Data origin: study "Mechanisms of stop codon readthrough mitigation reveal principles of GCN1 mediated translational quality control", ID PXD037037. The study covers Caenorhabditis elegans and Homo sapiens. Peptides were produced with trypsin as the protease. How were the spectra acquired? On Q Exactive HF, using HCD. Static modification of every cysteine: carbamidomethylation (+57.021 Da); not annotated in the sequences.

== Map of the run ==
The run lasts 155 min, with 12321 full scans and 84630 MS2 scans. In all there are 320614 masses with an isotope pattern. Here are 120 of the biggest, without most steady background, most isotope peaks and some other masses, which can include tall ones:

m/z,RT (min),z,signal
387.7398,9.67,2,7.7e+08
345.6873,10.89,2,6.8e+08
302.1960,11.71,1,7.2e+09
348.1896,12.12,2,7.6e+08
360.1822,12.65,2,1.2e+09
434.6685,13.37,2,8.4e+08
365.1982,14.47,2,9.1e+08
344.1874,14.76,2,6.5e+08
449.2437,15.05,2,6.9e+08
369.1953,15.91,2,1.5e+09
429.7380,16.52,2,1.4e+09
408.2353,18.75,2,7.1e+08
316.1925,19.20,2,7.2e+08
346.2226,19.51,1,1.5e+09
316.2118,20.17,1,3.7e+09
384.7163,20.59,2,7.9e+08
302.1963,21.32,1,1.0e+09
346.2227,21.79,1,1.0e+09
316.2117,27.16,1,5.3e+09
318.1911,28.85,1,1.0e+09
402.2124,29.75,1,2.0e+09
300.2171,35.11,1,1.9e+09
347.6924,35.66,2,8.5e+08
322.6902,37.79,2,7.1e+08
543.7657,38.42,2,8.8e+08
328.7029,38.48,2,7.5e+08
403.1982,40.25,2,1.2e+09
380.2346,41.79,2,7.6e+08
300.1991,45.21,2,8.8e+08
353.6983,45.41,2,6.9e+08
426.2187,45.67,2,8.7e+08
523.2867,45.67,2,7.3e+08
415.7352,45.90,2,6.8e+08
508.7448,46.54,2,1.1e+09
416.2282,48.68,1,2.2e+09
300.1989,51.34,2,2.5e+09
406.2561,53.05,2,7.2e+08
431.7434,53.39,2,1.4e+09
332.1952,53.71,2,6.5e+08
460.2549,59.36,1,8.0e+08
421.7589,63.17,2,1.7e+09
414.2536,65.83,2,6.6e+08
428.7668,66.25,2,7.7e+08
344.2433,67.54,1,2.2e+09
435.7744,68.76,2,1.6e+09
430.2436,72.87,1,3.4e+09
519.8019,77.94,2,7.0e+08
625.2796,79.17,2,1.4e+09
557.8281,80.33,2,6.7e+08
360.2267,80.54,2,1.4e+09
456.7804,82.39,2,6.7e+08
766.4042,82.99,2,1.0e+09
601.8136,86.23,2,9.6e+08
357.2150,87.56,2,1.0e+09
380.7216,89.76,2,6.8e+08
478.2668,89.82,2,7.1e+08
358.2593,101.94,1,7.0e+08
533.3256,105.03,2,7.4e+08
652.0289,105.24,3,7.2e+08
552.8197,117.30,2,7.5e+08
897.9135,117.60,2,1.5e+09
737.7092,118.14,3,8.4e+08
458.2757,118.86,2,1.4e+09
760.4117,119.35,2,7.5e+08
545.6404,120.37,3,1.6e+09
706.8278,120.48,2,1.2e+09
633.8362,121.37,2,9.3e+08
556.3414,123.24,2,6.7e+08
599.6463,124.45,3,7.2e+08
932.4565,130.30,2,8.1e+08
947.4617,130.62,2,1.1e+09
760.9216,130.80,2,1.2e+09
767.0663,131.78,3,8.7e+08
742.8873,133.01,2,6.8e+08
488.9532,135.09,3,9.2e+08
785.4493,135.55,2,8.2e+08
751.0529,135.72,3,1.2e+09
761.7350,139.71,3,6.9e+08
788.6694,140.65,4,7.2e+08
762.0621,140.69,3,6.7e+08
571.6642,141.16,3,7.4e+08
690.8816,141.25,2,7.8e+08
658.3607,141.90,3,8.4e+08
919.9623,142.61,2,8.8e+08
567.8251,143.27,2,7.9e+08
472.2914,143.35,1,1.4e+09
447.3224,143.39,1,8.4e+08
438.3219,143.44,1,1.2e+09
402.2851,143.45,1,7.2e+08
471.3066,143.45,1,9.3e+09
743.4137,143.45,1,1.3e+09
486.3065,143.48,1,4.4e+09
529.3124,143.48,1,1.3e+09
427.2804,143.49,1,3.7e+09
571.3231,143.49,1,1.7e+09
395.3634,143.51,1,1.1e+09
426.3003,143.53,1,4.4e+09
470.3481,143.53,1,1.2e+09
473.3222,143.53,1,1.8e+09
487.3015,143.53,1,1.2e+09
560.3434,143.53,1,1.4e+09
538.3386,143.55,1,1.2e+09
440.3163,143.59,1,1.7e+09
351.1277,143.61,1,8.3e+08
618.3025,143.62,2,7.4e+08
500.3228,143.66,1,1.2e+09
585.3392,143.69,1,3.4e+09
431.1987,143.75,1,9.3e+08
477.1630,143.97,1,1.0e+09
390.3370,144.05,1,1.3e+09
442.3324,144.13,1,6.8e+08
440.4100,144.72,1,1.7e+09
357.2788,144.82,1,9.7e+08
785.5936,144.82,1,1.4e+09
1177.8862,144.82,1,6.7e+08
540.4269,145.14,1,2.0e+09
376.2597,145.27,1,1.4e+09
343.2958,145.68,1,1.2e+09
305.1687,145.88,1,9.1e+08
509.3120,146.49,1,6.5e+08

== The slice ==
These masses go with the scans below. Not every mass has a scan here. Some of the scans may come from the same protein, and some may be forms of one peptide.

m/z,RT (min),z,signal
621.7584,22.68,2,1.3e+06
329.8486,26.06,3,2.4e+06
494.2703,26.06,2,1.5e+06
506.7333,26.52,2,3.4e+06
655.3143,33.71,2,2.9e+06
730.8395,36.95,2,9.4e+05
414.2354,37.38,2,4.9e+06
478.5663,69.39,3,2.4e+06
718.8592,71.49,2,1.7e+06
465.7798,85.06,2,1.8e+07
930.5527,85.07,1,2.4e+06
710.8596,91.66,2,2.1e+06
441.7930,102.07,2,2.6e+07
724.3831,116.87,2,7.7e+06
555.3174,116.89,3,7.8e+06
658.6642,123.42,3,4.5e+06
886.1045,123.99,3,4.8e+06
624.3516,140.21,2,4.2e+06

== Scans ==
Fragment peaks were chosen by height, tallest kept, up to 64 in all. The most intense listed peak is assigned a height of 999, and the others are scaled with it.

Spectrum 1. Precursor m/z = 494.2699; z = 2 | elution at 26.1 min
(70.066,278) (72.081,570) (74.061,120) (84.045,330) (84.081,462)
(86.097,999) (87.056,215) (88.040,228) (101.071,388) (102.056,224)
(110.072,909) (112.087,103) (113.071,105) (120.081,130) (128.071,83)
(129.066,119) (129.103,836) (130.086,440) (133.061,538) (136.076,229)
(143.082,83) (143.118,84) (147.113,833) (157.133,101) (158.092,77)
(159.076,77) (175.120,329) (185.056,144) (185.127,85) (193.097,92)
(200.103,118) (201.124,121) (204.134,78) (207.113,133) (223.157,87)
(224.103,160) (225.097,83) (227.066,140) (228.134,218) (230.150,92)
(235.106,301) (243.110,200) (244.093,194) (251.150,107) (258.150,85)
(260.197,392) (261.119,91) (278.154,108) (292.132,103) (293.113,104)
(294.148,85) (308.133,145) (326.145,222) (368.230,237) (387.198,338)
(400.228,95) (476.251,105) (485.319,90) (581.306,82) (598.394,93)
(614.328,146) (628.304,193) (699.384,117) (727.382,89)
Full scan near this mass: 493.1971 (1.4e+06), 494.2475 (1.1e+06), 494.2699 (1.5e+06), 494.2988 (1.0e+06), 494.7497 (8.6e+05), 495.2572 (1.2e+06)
Interpretation: TSHIAALM[+15.9949]K
Posterior probability: 99%
Source protein: 26S rRNA (cytosine-C(5))-methyltransferase nsun-1 (nsun-1, Q9TYV5)
Ion assignments: 74.061 [a1], 84.081 [imm. K-17], 86.097 [imm. L/I], 110.072 [imm. H], 129.103 [y1-18], 130.086 [y1-17], 147.113 [y1], 230.150 [y2-64], 294.148 [y2], 308.133 [b3-18], 326.145 [b3], 368.230 [y7-64^2], 400.228 [y7^2], 581.306 [b6], 598.394 [y6-64]

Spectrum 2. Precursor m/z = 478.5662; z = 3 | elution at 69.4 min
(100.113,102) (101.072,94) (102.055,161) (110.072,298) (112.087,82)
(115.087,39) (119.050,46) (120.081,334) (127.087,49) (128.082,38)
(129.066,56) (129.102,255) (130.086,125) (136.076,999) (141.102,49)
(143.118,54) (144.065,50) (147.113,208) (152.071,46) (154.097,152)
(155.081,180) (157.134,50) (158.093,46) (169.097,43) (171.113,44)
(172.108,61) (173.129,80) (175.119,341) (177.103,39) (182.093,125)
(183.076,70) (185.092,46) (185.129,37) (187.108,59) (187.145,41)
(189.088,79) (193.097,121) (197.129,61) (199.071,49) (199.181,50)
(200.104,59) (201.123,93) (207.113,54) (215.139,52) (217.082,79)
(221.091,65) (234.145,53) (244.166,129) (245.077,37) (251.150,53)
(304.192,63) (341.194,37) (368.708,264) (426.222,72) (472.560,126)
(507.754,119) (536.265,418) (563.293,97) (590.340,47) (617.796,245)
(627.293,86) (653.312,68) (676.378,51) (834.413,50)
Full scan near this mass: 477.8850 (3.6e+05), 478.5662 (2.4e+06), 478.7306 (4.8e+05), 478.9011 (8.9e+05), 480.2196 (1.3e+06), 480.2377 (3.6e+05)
Interpretation: QAYGYDEYLRR
Posterior probability: 99%
Source protein: Conserved domain protein (C18E9.5, Q18091)
Ion assignments: 101.072 [a1], 102.055 [imm. E], 112.087 [imm. R-17], 136.076 [imm. Y], 158.093 [y1-17], 172.108 [a2], 175.119 [y1], 182.093 [b2-18], 183.076 [b2-17], 193.097 [internal YG-28], 200.104 [b2], 217.082 [internal DE-28], 221.091 [internal YG], 245.077 [internal DE], 368.708 [y5^2], 426.222 [y6^2], 472.560 [parent-18^3], 507.754 [y7^2], 536.265 [y8^2], 590.340 [y4-17], 617.796 [y9^2], 653.312 [y10^2], 834.413 [y6-17]

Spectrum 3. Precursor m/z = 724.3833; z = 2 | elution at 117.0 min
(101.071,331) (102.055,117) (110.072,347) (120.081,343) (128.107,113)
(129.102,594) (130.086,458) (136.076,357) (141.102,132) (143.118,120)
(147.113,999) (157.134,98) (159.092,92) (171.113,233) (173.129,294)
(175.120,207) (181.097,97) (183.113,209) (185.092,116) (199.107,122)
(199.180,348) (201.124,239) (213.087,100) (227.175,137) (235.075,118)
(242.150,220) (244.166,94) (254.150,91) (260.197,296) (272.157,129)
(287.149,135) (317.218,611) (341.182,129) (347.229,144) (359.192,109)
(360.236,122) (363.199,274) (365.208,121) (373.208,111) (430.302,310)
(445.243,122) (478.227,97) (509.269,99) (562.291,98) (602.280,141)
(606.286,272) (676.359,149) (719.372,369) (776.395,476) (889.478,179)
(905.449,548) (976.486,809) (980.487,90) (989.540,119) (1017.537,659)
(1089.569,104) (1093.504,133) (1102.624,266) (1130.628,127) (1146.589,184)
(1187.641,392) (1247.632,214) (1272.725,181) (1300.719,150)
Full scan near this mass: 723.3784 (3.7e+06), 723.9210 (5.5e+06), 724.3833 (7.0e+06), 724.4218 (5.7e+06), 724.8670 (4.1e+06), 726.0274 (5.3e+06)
Interpretation: VTTGIAWLQDSTR
Posterior probability: 99%
Source protein: Conserved domain protein (C18E9.5, Q18091)
Ion assignments: 101.071 [imm. Q], 159.092 [imm. W], 173.129 [a2], 175.120 [y1], 183.113 [b2-18], 201.124 [b2], 242.150 [internal GIA], 341.182 [b4-18], 359.192 [b4], 363.199 [y3], 373.208 [internal TTGI], 478.227 [y4], 606.286 [y5], 719.372 [y6], 905.449 [y7], 976.486 [y8], 1089.569 [y9], 1146.589 [y10], 1247.632 [y11]
Probable second peptide in the scan: FRETIELQIGLK [z=2] - 147.113 [y1], 260.197 [y2], 317.218 [y3], 430.302 [y4], 776.395 [b6], 889.478 [b7], 1017.537 [b8], 1130.628 [b9], 1187.641 [b10]

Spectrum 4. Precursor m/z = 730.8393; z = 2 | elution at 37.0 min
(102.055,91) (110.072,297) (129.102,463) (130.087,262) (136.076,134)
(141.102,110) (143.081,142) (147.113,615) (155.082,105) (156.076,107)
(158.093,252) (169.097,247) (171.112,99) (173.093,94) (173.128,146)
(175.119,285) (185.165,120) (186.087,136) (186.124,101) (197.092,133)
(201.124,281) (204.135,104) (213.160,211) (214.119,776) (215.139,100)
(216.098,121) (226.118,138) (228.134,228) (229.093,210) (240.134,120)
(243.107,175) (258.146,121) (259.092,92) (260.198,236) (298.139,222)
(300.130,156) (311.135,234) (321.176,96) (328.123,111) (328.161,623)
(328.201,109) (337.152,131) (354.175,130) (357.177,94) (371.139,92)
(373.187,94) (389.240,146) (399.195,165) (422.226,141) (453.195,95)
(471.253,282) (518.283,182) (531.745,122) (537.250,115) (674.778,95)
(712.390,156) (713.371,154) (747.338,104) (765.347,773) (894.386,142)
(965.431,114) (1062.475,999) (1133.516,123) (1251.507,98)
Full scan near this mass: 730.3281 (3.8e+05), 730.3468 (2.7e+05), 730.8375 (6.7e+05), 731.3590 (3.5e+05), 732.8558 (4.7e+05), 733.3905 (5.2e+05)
Interpretation: VNNAPAEPMDTSSK
Posterior probability: 99%
Source protein: NADAR domain-containing protein (CELE_F40F8.11, Q0G828)
Ion assignments: 102.055 [imm. E], 129.102 [y1-18], 130.087 [y1-17], 141.102 [internal AP-28], 147.113 [y1], 158.093 [internal NA-28], 169.097 [internal AP], 186.087 [internal NA], 186.124 [a2], 197.092 [b2-17], 214.119 [b2], 229.093 [internal NN], 240.134 [internal APA], 298.139 [internal PAE], 300.130 [internal NNA], 311.135 [b3-17], 321.176 [y3], 328.161 [b3], 354.175 [internal NAPA], 399.195 [b4], 422.226 [y4], 531.745 [y10^2], 537.250 [y5], 747.338 [y7-18], 765.347 [y7], 894.386 [y8], 965.431 [y9], 1062.475 [y10], 1133.516 [y11]

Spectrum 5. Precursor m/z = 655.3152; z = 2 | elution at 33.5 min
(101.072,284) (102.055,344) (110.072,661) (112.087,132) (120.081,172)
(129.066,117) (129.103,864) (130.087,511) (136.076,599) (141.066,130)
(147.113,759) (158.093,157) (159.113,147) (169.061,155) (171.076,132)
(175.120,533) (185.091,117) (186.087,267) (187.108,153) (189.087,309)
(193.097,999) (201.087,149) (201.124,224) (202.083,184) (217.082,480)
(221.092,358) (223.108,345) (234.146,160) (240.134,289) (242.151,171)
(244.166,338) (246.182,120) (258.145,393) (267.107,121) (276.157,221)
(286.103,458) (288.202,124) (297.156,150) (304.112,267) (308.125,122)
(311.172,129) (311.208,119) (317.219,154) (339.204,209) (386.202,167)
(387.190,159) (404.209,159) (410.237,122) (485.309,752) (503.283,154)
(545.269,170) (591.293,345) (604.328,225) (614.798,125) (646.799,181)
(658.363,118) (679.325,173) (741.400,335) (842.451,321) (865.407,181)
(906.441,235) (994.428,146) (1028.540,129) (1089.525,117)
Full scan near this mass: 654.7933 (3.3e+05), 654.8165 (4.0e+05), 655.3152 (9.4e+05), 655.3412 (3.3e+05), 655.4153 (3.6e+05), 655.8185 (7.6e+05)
Interpretation: GYSNFHTVQEK
Posterior probability: 99%
Source protein: COP9/Signalosome and eIF3 complex-shared subunit 1 (cif-1, Q94261)
Ion assignments: 101.072 [imm. Q], 102.055 [imm. E], 110.072 [imm. H], 120.081 [imm. F], 129.103 [y1-18], 130.087 [y1-17], 136.076 [imm. Y], 147.113 [y1], 193.097 [a2], 221.092 [b2], 258.145 [y2-18], 276.157 [y2], 308.125 [b3], 386.202 [y3-18], 387.190 [y3-17], 404.209 [y3], 503.283 [y4], 545.269 [y9^2], 604.328 [y5], 646.799 [parent-17^2], 741.400 [y6], 1089.525 [y9]

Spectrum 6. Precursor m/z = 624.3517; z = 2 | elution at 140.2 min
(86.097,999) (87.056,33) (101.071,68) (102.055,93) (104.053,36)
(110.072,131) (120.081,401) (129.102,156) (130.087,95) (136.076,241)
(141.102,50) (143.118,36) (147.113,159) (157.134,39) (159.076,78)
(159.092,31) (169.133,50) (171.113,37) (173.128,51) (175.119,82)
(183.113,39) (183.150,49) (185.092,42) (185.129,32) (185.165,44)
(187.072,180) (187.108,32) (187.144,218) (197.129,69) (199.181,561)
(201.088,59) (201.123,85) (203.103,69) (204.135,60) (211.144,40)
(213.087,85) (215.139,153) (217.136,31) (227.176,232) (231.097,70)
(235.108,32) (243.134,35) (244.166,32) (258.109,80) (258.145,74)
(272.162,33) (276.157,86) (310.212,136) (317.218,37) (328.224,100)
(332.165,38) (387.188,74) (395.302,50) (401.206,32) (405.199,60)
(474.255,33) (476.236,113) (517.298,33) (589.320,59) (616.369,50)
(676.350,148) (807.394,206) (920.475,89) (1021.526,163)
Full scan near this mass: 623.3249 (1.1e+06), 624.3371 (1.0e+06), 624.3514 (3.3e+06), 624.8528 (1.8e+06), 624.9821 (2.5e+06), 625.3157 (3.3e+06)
Interpretation: LLTLMSLAEEK
Posterior probability: 99%
Source protein: COP9/Signalosome and eIF3 complex-shared subunit 1 (cif-1, Q94261)
Ion assignments: 86.097 [imm. L/I], 102.055 [imm. E], 104.053 [imm. M], 129.102 [y1-18], 130.087 [y1-17], 147.113 [y1], 157.134 [internal LA-28], 173.128 [internal SL-28], 183.113 [internal SL-18], 185.129 [internal LA], 187.144 [internal LT-28], 197.129 [internal LT-18], 199.181 [a2], 201.088 [internal AE], 201.123 [internal SL], 215.139 [internal LT], 227.176 [b2], 258.145 [y2-18], 272.162 [internal SLA], 276.157 [y2], 310.212 [b3-18], 328.224 [b3], 332.165 [internal LMS], 387.188 [y3-18], 401.206 [internal SLAE], 405.199 [y3], 476.236 [y4], 589.320 [y5], 676.350 [y6], 807.394 [y7], 920.475 [y8], 1021.526 [y9]
Probable second peptide in the scan: DAAFNIVAEIGK [z=2] - 187.072 [b2], 204.135 [y2], 258.109 [b3], 317.218 [y3], 517.298 [y5], 616.369 [y6]

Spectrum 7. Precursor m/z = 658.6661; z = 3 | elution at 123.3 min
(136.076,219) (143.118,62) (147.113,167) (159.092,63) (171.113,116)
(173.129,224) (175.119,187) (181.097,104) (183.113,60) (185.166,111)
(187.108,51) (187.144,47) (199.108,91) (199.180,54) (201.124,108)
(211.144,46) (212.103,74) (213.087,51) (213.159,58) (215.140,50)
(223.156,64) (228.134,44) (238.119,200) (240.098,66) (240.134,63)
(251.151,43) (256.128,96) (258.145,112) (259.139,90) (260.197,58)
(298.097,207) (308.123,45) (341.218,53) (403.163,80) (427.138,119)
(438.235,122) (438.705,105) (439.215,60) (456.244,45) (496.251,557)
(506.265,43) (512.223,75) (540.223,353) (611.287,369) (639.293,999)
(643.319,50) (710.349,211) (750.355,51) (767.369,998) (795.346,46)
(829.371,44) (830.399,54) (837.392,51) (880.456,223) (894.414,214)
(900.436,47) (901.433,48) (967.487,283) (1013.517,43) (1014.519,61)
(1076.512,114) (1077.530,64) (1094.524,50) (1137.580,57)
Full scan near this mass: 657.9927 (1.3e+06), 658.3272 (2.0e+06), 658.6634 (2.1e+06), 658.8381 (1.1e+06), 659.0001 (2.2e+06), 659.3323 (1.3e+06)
Interpretation: HCELVPTGLSIGVDGYTR
Posterior probability: 99%
Source protein: 26S rRNA (cytosine-C(5))-methyltransferase nsun-1 (nsun-1, Q9TYV5)
Ion assignments: 136.076 [imm. Y], 143.118 [internal GL-28], 171.113 [internal GL], 173.129 [internal LS-28], 175.119 [y1], 181.097 [internal PT-18], 183.113 [internal LS-18], 185.166 [internal LV-28], 199.108 [internal PT], 201.124 [internal LS], 213.159 [internal LV], 238.119 [internal PTG-18], 240.134 [internal GLS-18], 256.128 [internal PTG], 258.145 [internal GLS], 259.139 [y2-17], 298.097 [b2], 403.163 [internal CEL], 427.138 [b3], 438.705 [b8-18^2], 456.244 [internal PTGLS], 496.251 [y4], 540.223 [b4], 639.293 [b5], 710.349 [y6], 767.369 [y7], 837.392 [b7], 880.456 [y8], 894.414 [b8], 900.436 [b17^2], 967.487 [y9], 1076.512 [b10-18], 1094.524 [b10], 1137.580 [y11]

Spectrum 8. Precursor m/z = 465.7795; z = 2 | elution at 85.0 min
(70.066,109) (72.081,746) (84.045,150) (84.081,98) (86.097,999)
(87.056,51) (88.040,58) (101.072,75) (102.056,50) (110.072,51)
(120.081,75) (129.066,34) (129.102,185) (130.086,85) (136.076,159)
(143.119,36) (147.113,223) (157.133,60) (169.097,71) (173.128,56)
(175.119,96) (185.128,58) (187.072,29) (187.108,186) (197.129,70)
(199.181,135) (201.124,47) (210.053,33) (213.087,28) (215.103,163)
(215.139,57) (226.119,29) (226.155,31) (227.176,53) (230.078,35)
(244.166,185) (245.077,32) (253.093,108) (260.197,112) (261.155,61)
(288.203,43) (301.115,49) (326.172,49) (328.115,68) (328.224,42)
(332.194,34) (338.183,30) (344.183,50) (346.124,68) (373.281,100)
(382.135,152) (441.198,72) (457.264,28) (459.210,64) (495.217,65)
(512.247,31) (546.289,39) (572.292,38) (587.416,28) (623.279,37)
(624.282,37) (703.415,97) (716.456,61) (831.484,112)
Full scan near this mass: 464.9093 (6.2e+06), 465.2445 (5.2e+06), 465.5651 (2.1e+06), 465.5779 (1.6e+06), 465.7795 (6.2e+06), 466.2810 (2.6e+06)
Interpretation: VDETILLK
Posterior probability: 99%
Source protein: COP9/Signalosome and eIF3 complex-shared subunit 1 (cif-1, Q94261)
Ion assignments: 72.081 [imm. V], 84.045 [imm. E-18], 84.081 [imm. K-17], 86.097 [imm. L/I], 88.040 [imm. D], 102.056 [imm. E], 129.102 [y1-18], 130.086 [y1-17], 147.113 [y1], 187.108 [a2], 197.129 [internal TI-18], 199.181 [internal IL-28], 215.103 [b2], 215.139 [internal TI], 227.176 [internal IL], 245.077 [internal DE], 260.197 [y2], 326.172 [internal ETI-18], 328.115 [internal DET-18], 328.224 [internal TIL], 344.183 [internal ETI], 346.124 [internal DET], 373.281 [y3], 457.264 [parent-17^2], 459.210 [internal DETI], 587.416 [y5], 716.456 [y6], 831.484 [y7]

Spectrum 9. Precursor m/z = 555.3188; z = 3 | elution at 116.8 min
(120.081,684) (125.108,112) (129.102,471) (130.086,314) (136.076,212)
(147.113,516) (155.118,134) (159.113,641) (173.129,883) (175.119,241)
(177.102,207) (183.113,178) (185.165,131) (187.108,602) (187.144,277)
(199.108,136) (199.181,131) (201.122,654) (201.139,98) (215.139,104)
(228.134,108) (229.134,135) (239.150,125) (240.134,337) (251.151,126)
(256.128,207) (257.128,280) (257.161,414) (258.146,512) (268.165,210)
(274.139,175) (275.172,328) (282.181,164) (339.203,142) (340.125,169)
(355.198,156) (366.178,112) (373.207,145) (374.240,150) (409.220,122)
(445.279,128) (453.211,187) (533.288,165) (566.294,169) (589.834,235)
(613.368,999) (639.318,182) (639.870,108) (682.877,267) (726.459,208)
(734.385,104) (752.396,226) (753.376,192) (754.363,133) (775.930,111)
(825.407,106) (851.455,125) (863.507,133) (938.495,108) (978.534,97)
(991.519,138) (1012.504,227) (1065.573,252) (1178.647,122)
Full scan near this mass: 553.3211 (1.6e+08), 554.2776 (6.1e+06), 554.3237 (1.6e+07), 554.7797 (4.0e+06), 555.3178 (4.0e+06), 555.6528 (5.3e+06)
Interpretation: LSVSVLSDHLPAAVQK
Posterior probability: 99%
Source protein: sn-1-specific diacylglycerol lipase (dagl-2, H2KY93)
Ion assignments: 129.102 [y1-18], 130.086 [y1-17], 147.113 [y1], 159.113 [internal SV-28], 173.129 [a2], 183.113 [b2-18], 187.108 [internal SV], 201.122 [b2], 228.134 [internal VQ], 240.134 [internal PAA], 251.151 [internal HL], 256.128 [internal SVS-18], 257.161 [y2-18], 258.146 [y2-17], 274.139 [internal SVS], 275.172 [y2], 282.181 [b3-18], 339.203 [internal PAAV], 340.125 [internal SDH], 366.178 [internal DHL], 373.207 [internal SVSV], 374.240 [y3], 445.279 [y4], 453.211 [internal LSDH], 533.288 [y10^2], 589.834 [y11^2], 613.368 [y6], 682.877 [y13^2], 726.459 [y7], 775.930 [y15^2], 863.507 [y8], 938.495 [b9], 978.534 [y9], 1065.573 [y10], 1178.647 [y11]

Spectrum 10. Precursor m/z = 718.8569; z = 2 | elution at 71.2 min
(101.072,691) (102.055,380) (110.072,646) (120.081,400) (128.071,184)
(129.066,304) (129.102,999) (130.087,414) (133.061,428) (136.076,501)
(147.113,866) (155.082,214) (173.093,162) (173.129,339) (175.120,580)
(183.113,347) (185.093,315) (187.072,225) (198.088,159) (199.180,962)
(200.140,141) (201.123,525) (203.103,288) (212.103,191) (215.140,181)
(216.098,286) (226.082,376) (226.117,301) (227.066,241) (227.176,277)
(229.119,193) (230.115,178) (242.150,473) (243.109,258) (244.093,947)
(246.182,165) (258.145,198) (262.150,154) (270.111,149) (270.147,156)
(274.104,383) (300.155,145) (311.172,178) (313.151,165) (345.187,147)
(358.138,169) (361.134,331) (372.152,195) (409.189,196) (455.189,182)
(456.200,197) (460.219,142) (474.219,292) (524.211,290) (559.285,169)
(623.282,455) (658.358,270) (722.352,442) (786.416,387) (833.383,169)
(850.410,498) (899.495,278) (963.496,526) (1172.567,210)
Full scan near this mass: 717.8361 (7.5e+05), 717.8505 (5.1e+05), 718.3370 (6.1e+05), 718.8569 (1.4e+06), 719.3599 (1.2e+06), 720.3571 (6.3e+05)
Interpretation: ISSGEIQVVDM[+15.9949]SR
Posterior probability: 99%
Source protein: NADAR domain-containing protein (CELE_F40F8.11, Q0G828)
Ion assignments: 101.072 [imm. Q], 102.055 [imm. E], 173.129 [a2], 175.120 [y1], 183.113 [b2-18], 201.123 [b2], 262.150 [y2], 270.147 [b3-18], 274.104 [internal SGE], 300.155 [internal GEI], 345.187 [y3-64], 361.134 [internal SSGE], 409.189 [y3], 460.219 [y4-64], 474.219 [b5], 524.211 [y4], 559.285 [y5-64], 623.282 [y5], 722.352 [y6], 786.416 [y7-64], 833.383 [y7-17], 850.410 [y7], 899.495 [y8-64], 963.496 [y8]

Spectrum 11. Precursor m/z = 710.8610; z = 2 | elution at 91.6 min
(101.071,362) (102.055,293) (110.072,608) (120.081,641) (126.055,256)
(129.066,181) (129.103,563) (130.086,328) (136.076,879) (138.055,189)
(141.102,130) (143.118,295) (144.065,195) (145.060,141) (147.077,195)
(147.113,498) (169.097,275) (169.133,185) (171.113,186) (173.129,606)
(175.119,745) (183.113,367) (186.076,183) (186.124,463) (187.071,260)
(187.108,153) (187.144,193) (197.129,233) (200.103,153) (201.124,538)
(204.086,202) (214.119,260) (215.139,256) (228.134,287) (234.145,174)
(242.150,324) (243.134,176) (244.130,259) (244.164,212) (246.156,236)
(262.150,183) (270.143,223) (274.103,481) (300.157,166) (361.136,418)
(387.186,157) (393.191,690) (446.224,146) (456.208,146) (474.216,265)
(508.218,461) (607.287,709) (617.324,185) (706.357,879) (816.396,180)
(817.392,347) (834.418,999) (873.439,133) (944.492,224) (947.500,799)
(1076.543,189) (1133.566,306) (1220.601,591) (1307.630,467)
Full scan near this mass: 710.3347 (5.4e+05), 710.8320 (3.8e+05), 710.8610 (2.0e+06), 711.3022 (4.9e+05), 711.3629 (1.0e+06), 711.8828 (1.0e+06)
Compared with scan 10, this peptide measures about 15.99 Da lighter. The peaks in common include that scan's b2, b5, y1 and y2. Moved by the same mass: scan 10's y3 to 393.191, y4 to 508.218, y5 to 607.287, y6 to 706.357, y7 to 834.418.
Interpretation: ISSGEIQVVDMSR
Posterior probability: 99%
Source protein: NADAR domain-containing protein (CELE_F40F8.11, Q0G828)
Ion assignments: 101.071 [imm. Q], 102.055 [imm. E], 145.060 [internal SG], 173.129 [a2], 175.119 [y1], 183.113 [b2-18], 187.071 [internal GE], 201.124 [b2], 215.139 [internal EI-28], 228.134 [internal QV], 242.150 [internal IQ], 243.134 [internal EI], 262.150 [y2], 270.143 [b3-18], 274.103 [internal SGE], 300.157 [internal GEI], 361.136 [internal SSGE], 387.186 [internal SGEI], 393.191 [y3], 446.224 [a5], 456.208 [b5-18], 474.216 [b5], 508.218 [y4], 607.287 [y5], 706.357 [y6], 816.396 [y7-18], 817.392 [y7-17], 834.418 [y7], 947.500 [y8], 1076.543 [y9], 1133.566 [y10], 1220.601 [y11], 1307.630 [y12]

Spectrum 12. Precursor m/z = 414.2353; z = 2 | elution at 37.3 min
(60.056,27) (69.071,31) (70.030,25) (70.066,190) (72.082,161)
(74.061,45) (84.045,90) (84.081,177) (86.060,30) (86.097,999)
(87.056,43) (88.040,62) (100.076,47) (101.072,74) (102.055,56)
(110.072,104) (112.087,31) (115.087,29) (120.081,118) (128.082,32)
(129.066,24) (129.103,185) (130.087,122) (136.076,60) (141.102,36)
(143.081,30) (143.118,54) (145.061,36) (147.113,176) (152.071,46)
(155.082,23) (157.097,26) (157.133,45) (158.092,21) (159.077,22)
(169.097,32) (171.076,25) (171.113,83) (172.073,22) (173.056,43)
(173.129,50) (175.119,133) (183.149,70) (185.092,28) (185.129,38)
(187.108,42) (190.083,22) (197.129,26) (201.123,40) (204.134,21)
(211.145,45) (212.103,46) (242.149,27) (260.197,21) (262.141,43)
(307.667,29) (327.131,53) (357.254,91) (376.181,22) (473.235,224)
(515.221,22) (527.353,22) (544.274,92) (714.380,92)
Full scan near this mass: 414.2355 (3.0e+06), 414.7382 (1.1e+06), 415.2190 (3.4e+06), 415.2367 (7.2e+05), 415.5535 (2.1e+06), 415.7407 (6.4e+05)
Interpretation: IGIAPNDK
Posterior probability: 99%
Source protein: Conserved domain protein (C18E9.5, Q18091)
Ion assignments: 70.066 [imm. P], 84.081 [imm. K-17], 86.097 [imm. L/I], 87.056 [imm. N], 88.040 [imm. D], 129.103 [y1-18], 130.087 [y1-17], 141.102 [internal AP-28], 143.118 [a2], 147.113 [y1], 157.133 [internal IA-28], 169.097 [internal AP], 171.113 [b2], 185.129 [internal IA], 212.103 [internal PN], 242.149 [internal GIA], 262.141 [y2], 327.131 [internal PND], 376.181 [y3], 473.235 [y4], 544.274 [y5], 714.380 [y7]

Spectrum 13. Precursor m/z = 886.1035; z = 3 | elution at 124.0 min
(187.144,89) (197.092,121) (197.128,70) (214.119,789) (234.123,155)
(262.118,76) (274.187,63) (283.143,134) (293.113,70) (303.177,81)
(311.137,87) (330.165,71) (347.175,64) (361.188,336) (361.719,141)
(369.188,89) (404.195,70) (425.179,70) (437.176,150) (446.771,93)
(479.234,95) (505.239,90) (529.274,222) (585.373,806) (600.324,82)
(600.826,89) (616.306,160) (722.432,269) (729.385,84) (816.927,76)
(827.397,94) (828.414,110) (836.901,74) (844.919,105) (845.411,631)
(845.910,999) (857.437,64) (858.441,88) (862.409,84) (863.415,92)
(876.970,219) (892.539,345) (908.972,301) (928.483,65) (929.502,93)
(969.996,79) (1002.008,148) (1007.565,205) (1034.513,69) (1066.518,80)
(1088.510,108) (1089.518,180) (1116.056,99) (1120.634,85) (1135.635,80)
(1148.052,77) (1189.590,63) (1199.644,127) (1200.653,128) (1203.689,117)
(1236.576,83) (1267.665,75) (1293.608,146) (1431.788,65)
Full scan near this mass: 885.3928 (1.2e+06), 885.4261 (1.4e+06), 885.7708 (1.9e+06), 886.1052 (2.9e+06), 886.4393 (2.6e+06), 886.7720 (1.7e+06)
Interpretation: VNFYEGEPSHDIM[+15.9949]IDGIHPTIVR isolated at M+1
Posterior probability: 95%
Source protein: Conserved domain protein (C18E9.5, Q18091)
Ion assignments: 197.092 [b2-17], 214.119 [b2], 274.187 [y2], 361.188 [b3], 361.719 [y6^2], 425.179 [internal NFY], 437.176 [internal PSHD], 446.771 [y8^2], 585.373 [y5], 722.432 [y6], 816.927 [y14^2], 876.970 [y16-64^2], 892.539 [y8], 908.972 [y16^2], 1002.008 [y18^2], 1007.565 [y9], 1066.518 [y19^2], 1116.056 [y20-64^2], 1120.634 [y10], 1148.052 [y20^2], 1203.689 [y11-64], 1267.665 [y11], 1431.788 [y13-64]

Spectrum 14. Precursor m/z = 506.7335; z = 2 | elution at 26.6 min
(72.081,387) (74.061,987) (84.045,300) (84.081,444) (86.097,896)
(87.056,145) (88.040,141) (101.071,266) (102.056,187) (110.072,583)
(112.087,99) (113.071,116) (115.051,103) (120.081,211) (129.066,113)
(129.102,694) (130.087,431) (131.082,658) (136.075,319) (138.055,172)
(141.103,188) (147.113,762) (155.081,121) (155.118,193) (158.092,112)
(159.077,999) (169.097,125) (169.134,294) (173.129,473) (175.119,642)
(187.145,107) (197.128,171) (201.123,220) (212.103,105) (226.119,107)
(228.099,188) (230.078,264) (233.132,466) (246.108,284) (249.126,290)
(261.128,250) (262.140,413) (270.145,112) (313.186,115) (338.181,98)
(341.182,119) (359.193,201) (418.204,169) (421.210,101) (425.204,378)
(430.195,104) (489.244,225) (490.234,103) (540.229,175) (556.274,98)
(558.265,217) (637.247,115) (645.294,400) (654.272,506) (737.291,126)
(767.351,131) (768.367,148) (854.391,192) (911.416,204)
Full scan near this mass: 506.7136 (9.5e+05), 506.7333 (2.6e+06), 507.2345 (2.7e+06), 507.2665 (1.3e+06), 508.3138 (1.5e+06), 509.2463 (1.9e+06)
Interpretation: TGSINDYDK
Posterior probability: 99%
Source protein: Conserved domain protein (C18E9.5, Q18091)
Ion assignments: 74.061 [a1], 84.081 [imm. K-17], 86.097 [imm. L/I], 87.056 [imm. N], 88.040 [imm. D], 129.102 [y1-18], 130.087 [y1-17], 131.082 [a2], 136.075 [imm. Y], 147.113 [y1], 159.077 [b2], 173.129 [internal SI-28], 201.123 [internal SI], 228.099 [b3-18], 230.078 [internal ND], 246.108 [b3], 262.140 [y2], 341.182 [b4-18], 359.193 [b4], 425.204 [y3], 430.195 [internal SIND], 540.229 [y4], 637.247 [y5-17], 654.272 [y5], 767.351 [y6], 854.391 [y7], 911.416 [y8]

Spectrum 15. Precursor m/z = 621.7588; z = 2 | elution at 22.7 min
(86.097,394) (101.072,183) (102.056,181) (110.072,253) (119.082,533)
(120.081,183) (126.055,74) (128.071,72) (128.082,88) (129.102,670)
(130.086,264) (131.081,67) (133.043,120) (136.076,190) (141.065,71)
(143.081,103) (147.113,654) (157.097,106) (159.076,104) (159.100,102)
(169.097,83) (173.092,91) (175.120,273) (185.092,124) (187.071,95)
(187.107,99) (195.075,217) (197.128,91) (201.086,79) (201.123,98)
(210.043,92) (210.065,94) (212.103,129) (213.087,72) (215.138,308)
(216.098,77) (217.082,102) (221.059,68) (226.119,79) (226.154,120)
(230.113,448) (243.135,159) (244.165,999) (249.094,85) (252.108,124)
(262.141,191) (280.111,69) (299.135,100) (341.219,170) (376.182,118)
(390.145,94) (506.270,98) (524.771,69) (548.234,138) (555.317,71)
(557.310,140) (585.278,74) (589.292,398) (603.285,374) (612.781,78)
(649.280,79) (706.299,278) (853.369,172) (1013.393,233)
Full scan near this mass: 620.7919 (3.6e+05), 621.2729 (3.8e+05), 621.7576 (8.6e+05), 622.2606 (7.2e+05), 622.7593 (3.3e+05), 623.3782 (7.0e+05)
Interpretation: TQCFGTGDNDK
Posterior probability: 99%
Source protein: Uncharacterized protein F42H10.2 (F42H10.2, P34415)
Ion assignments: 101.072 [imm. Q], 120.081 [imm. F], 129.102 [y1-18], 130.086 [y1-17], 133.043 [imm. C(cam)], 147.113 [y1], 212.103 [b2-18], 213.087 [b2-17], 216.098 [internal GTG], 230.113 [b2], 262.141 [y2], 376.182 [y3], 390.145 [b3], 548.234 [y5], 649.280 [y6], 706.299 [y7], 853.369 [y8], 1013.393 [y9]

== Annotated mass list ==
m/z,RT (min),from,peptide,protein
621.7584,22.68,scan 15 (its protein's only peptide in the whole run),TQCFGTGDNDK,F42H10.2 (rests on one peptide)
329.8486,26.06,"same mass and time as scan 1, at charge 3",TSHIAALM[+15.9949]K,nsun-1
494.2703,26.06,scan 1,TSHIAALM[+15.9949]K,nsun-1
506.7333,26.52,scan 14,TGSINDYDK,C18E9.5
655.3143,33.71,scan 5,GYSNFHTVQEK,cif-1
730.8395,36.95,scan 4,VNNAPAEPMDTSSK,NADAR domain-containing protein (Q0G828)
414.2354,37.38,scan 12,IGIAPNDK,C18E9.5
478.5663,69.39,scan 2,QAYGYDEYLRR,C18E9.5
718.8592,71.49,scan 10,ISSGEIQVVDM[+15.9949]SR,NADAR domain-containing protein (Q0G828)
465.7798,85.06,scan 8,VDETILLK,cif-1
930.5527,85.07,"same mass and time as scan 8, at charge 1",VDETILLK,cif-1
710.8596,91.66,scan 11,ISSGEIQVVDMSR,NADAR domain-containing protein (Q0G828)
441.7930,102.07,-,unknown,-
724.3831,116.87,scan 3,VTTGIAWLQDSTR,C18E9.5
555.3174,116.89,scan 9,LSVSVLSDHLPAAVQK,dagl-2
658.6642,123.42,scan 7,HCELVPTGLSIGVDGYTR,nsun-1
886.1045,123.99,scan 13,VNFYEGEPSHDIM[+15.9949]IDGIHPTIVR isolated at M+1,C18E9.5
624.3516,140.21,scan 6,LLTLMSLAEEK,cif-1

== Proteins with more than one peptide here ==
- Scans 1 and 7: 2 peptides of 26S rRNA (cytosine-C(5))-methyltransferase nsun-1 (nsun-1, Q9TYV5). These scans cover residues 320-328 and 458-475 of its 664 residues.
- Scans 2, 3, 12, 13 and 14: 5 peptides of Conserved domain protein (C18E9.5, Q18091). These scans cover residues 93-114, 121-128, 152-162 and 186-208 of its 266 residues.
- Scans 4, 10 and 11: 2 peptides of NADAR domain-containing protein (CELE_F40F8.11, Q0G828). These scans cover residues 427-439 and 446-459 of its 472 residues.
- Scans 5, 6 and 8: 3 peptides of COP9/Signalosome and eIF3 complex-shared subunit 1 (cif-1, Q94261). These scans cover residues 120-130, 279-286 and 290-300 of its 390 residues.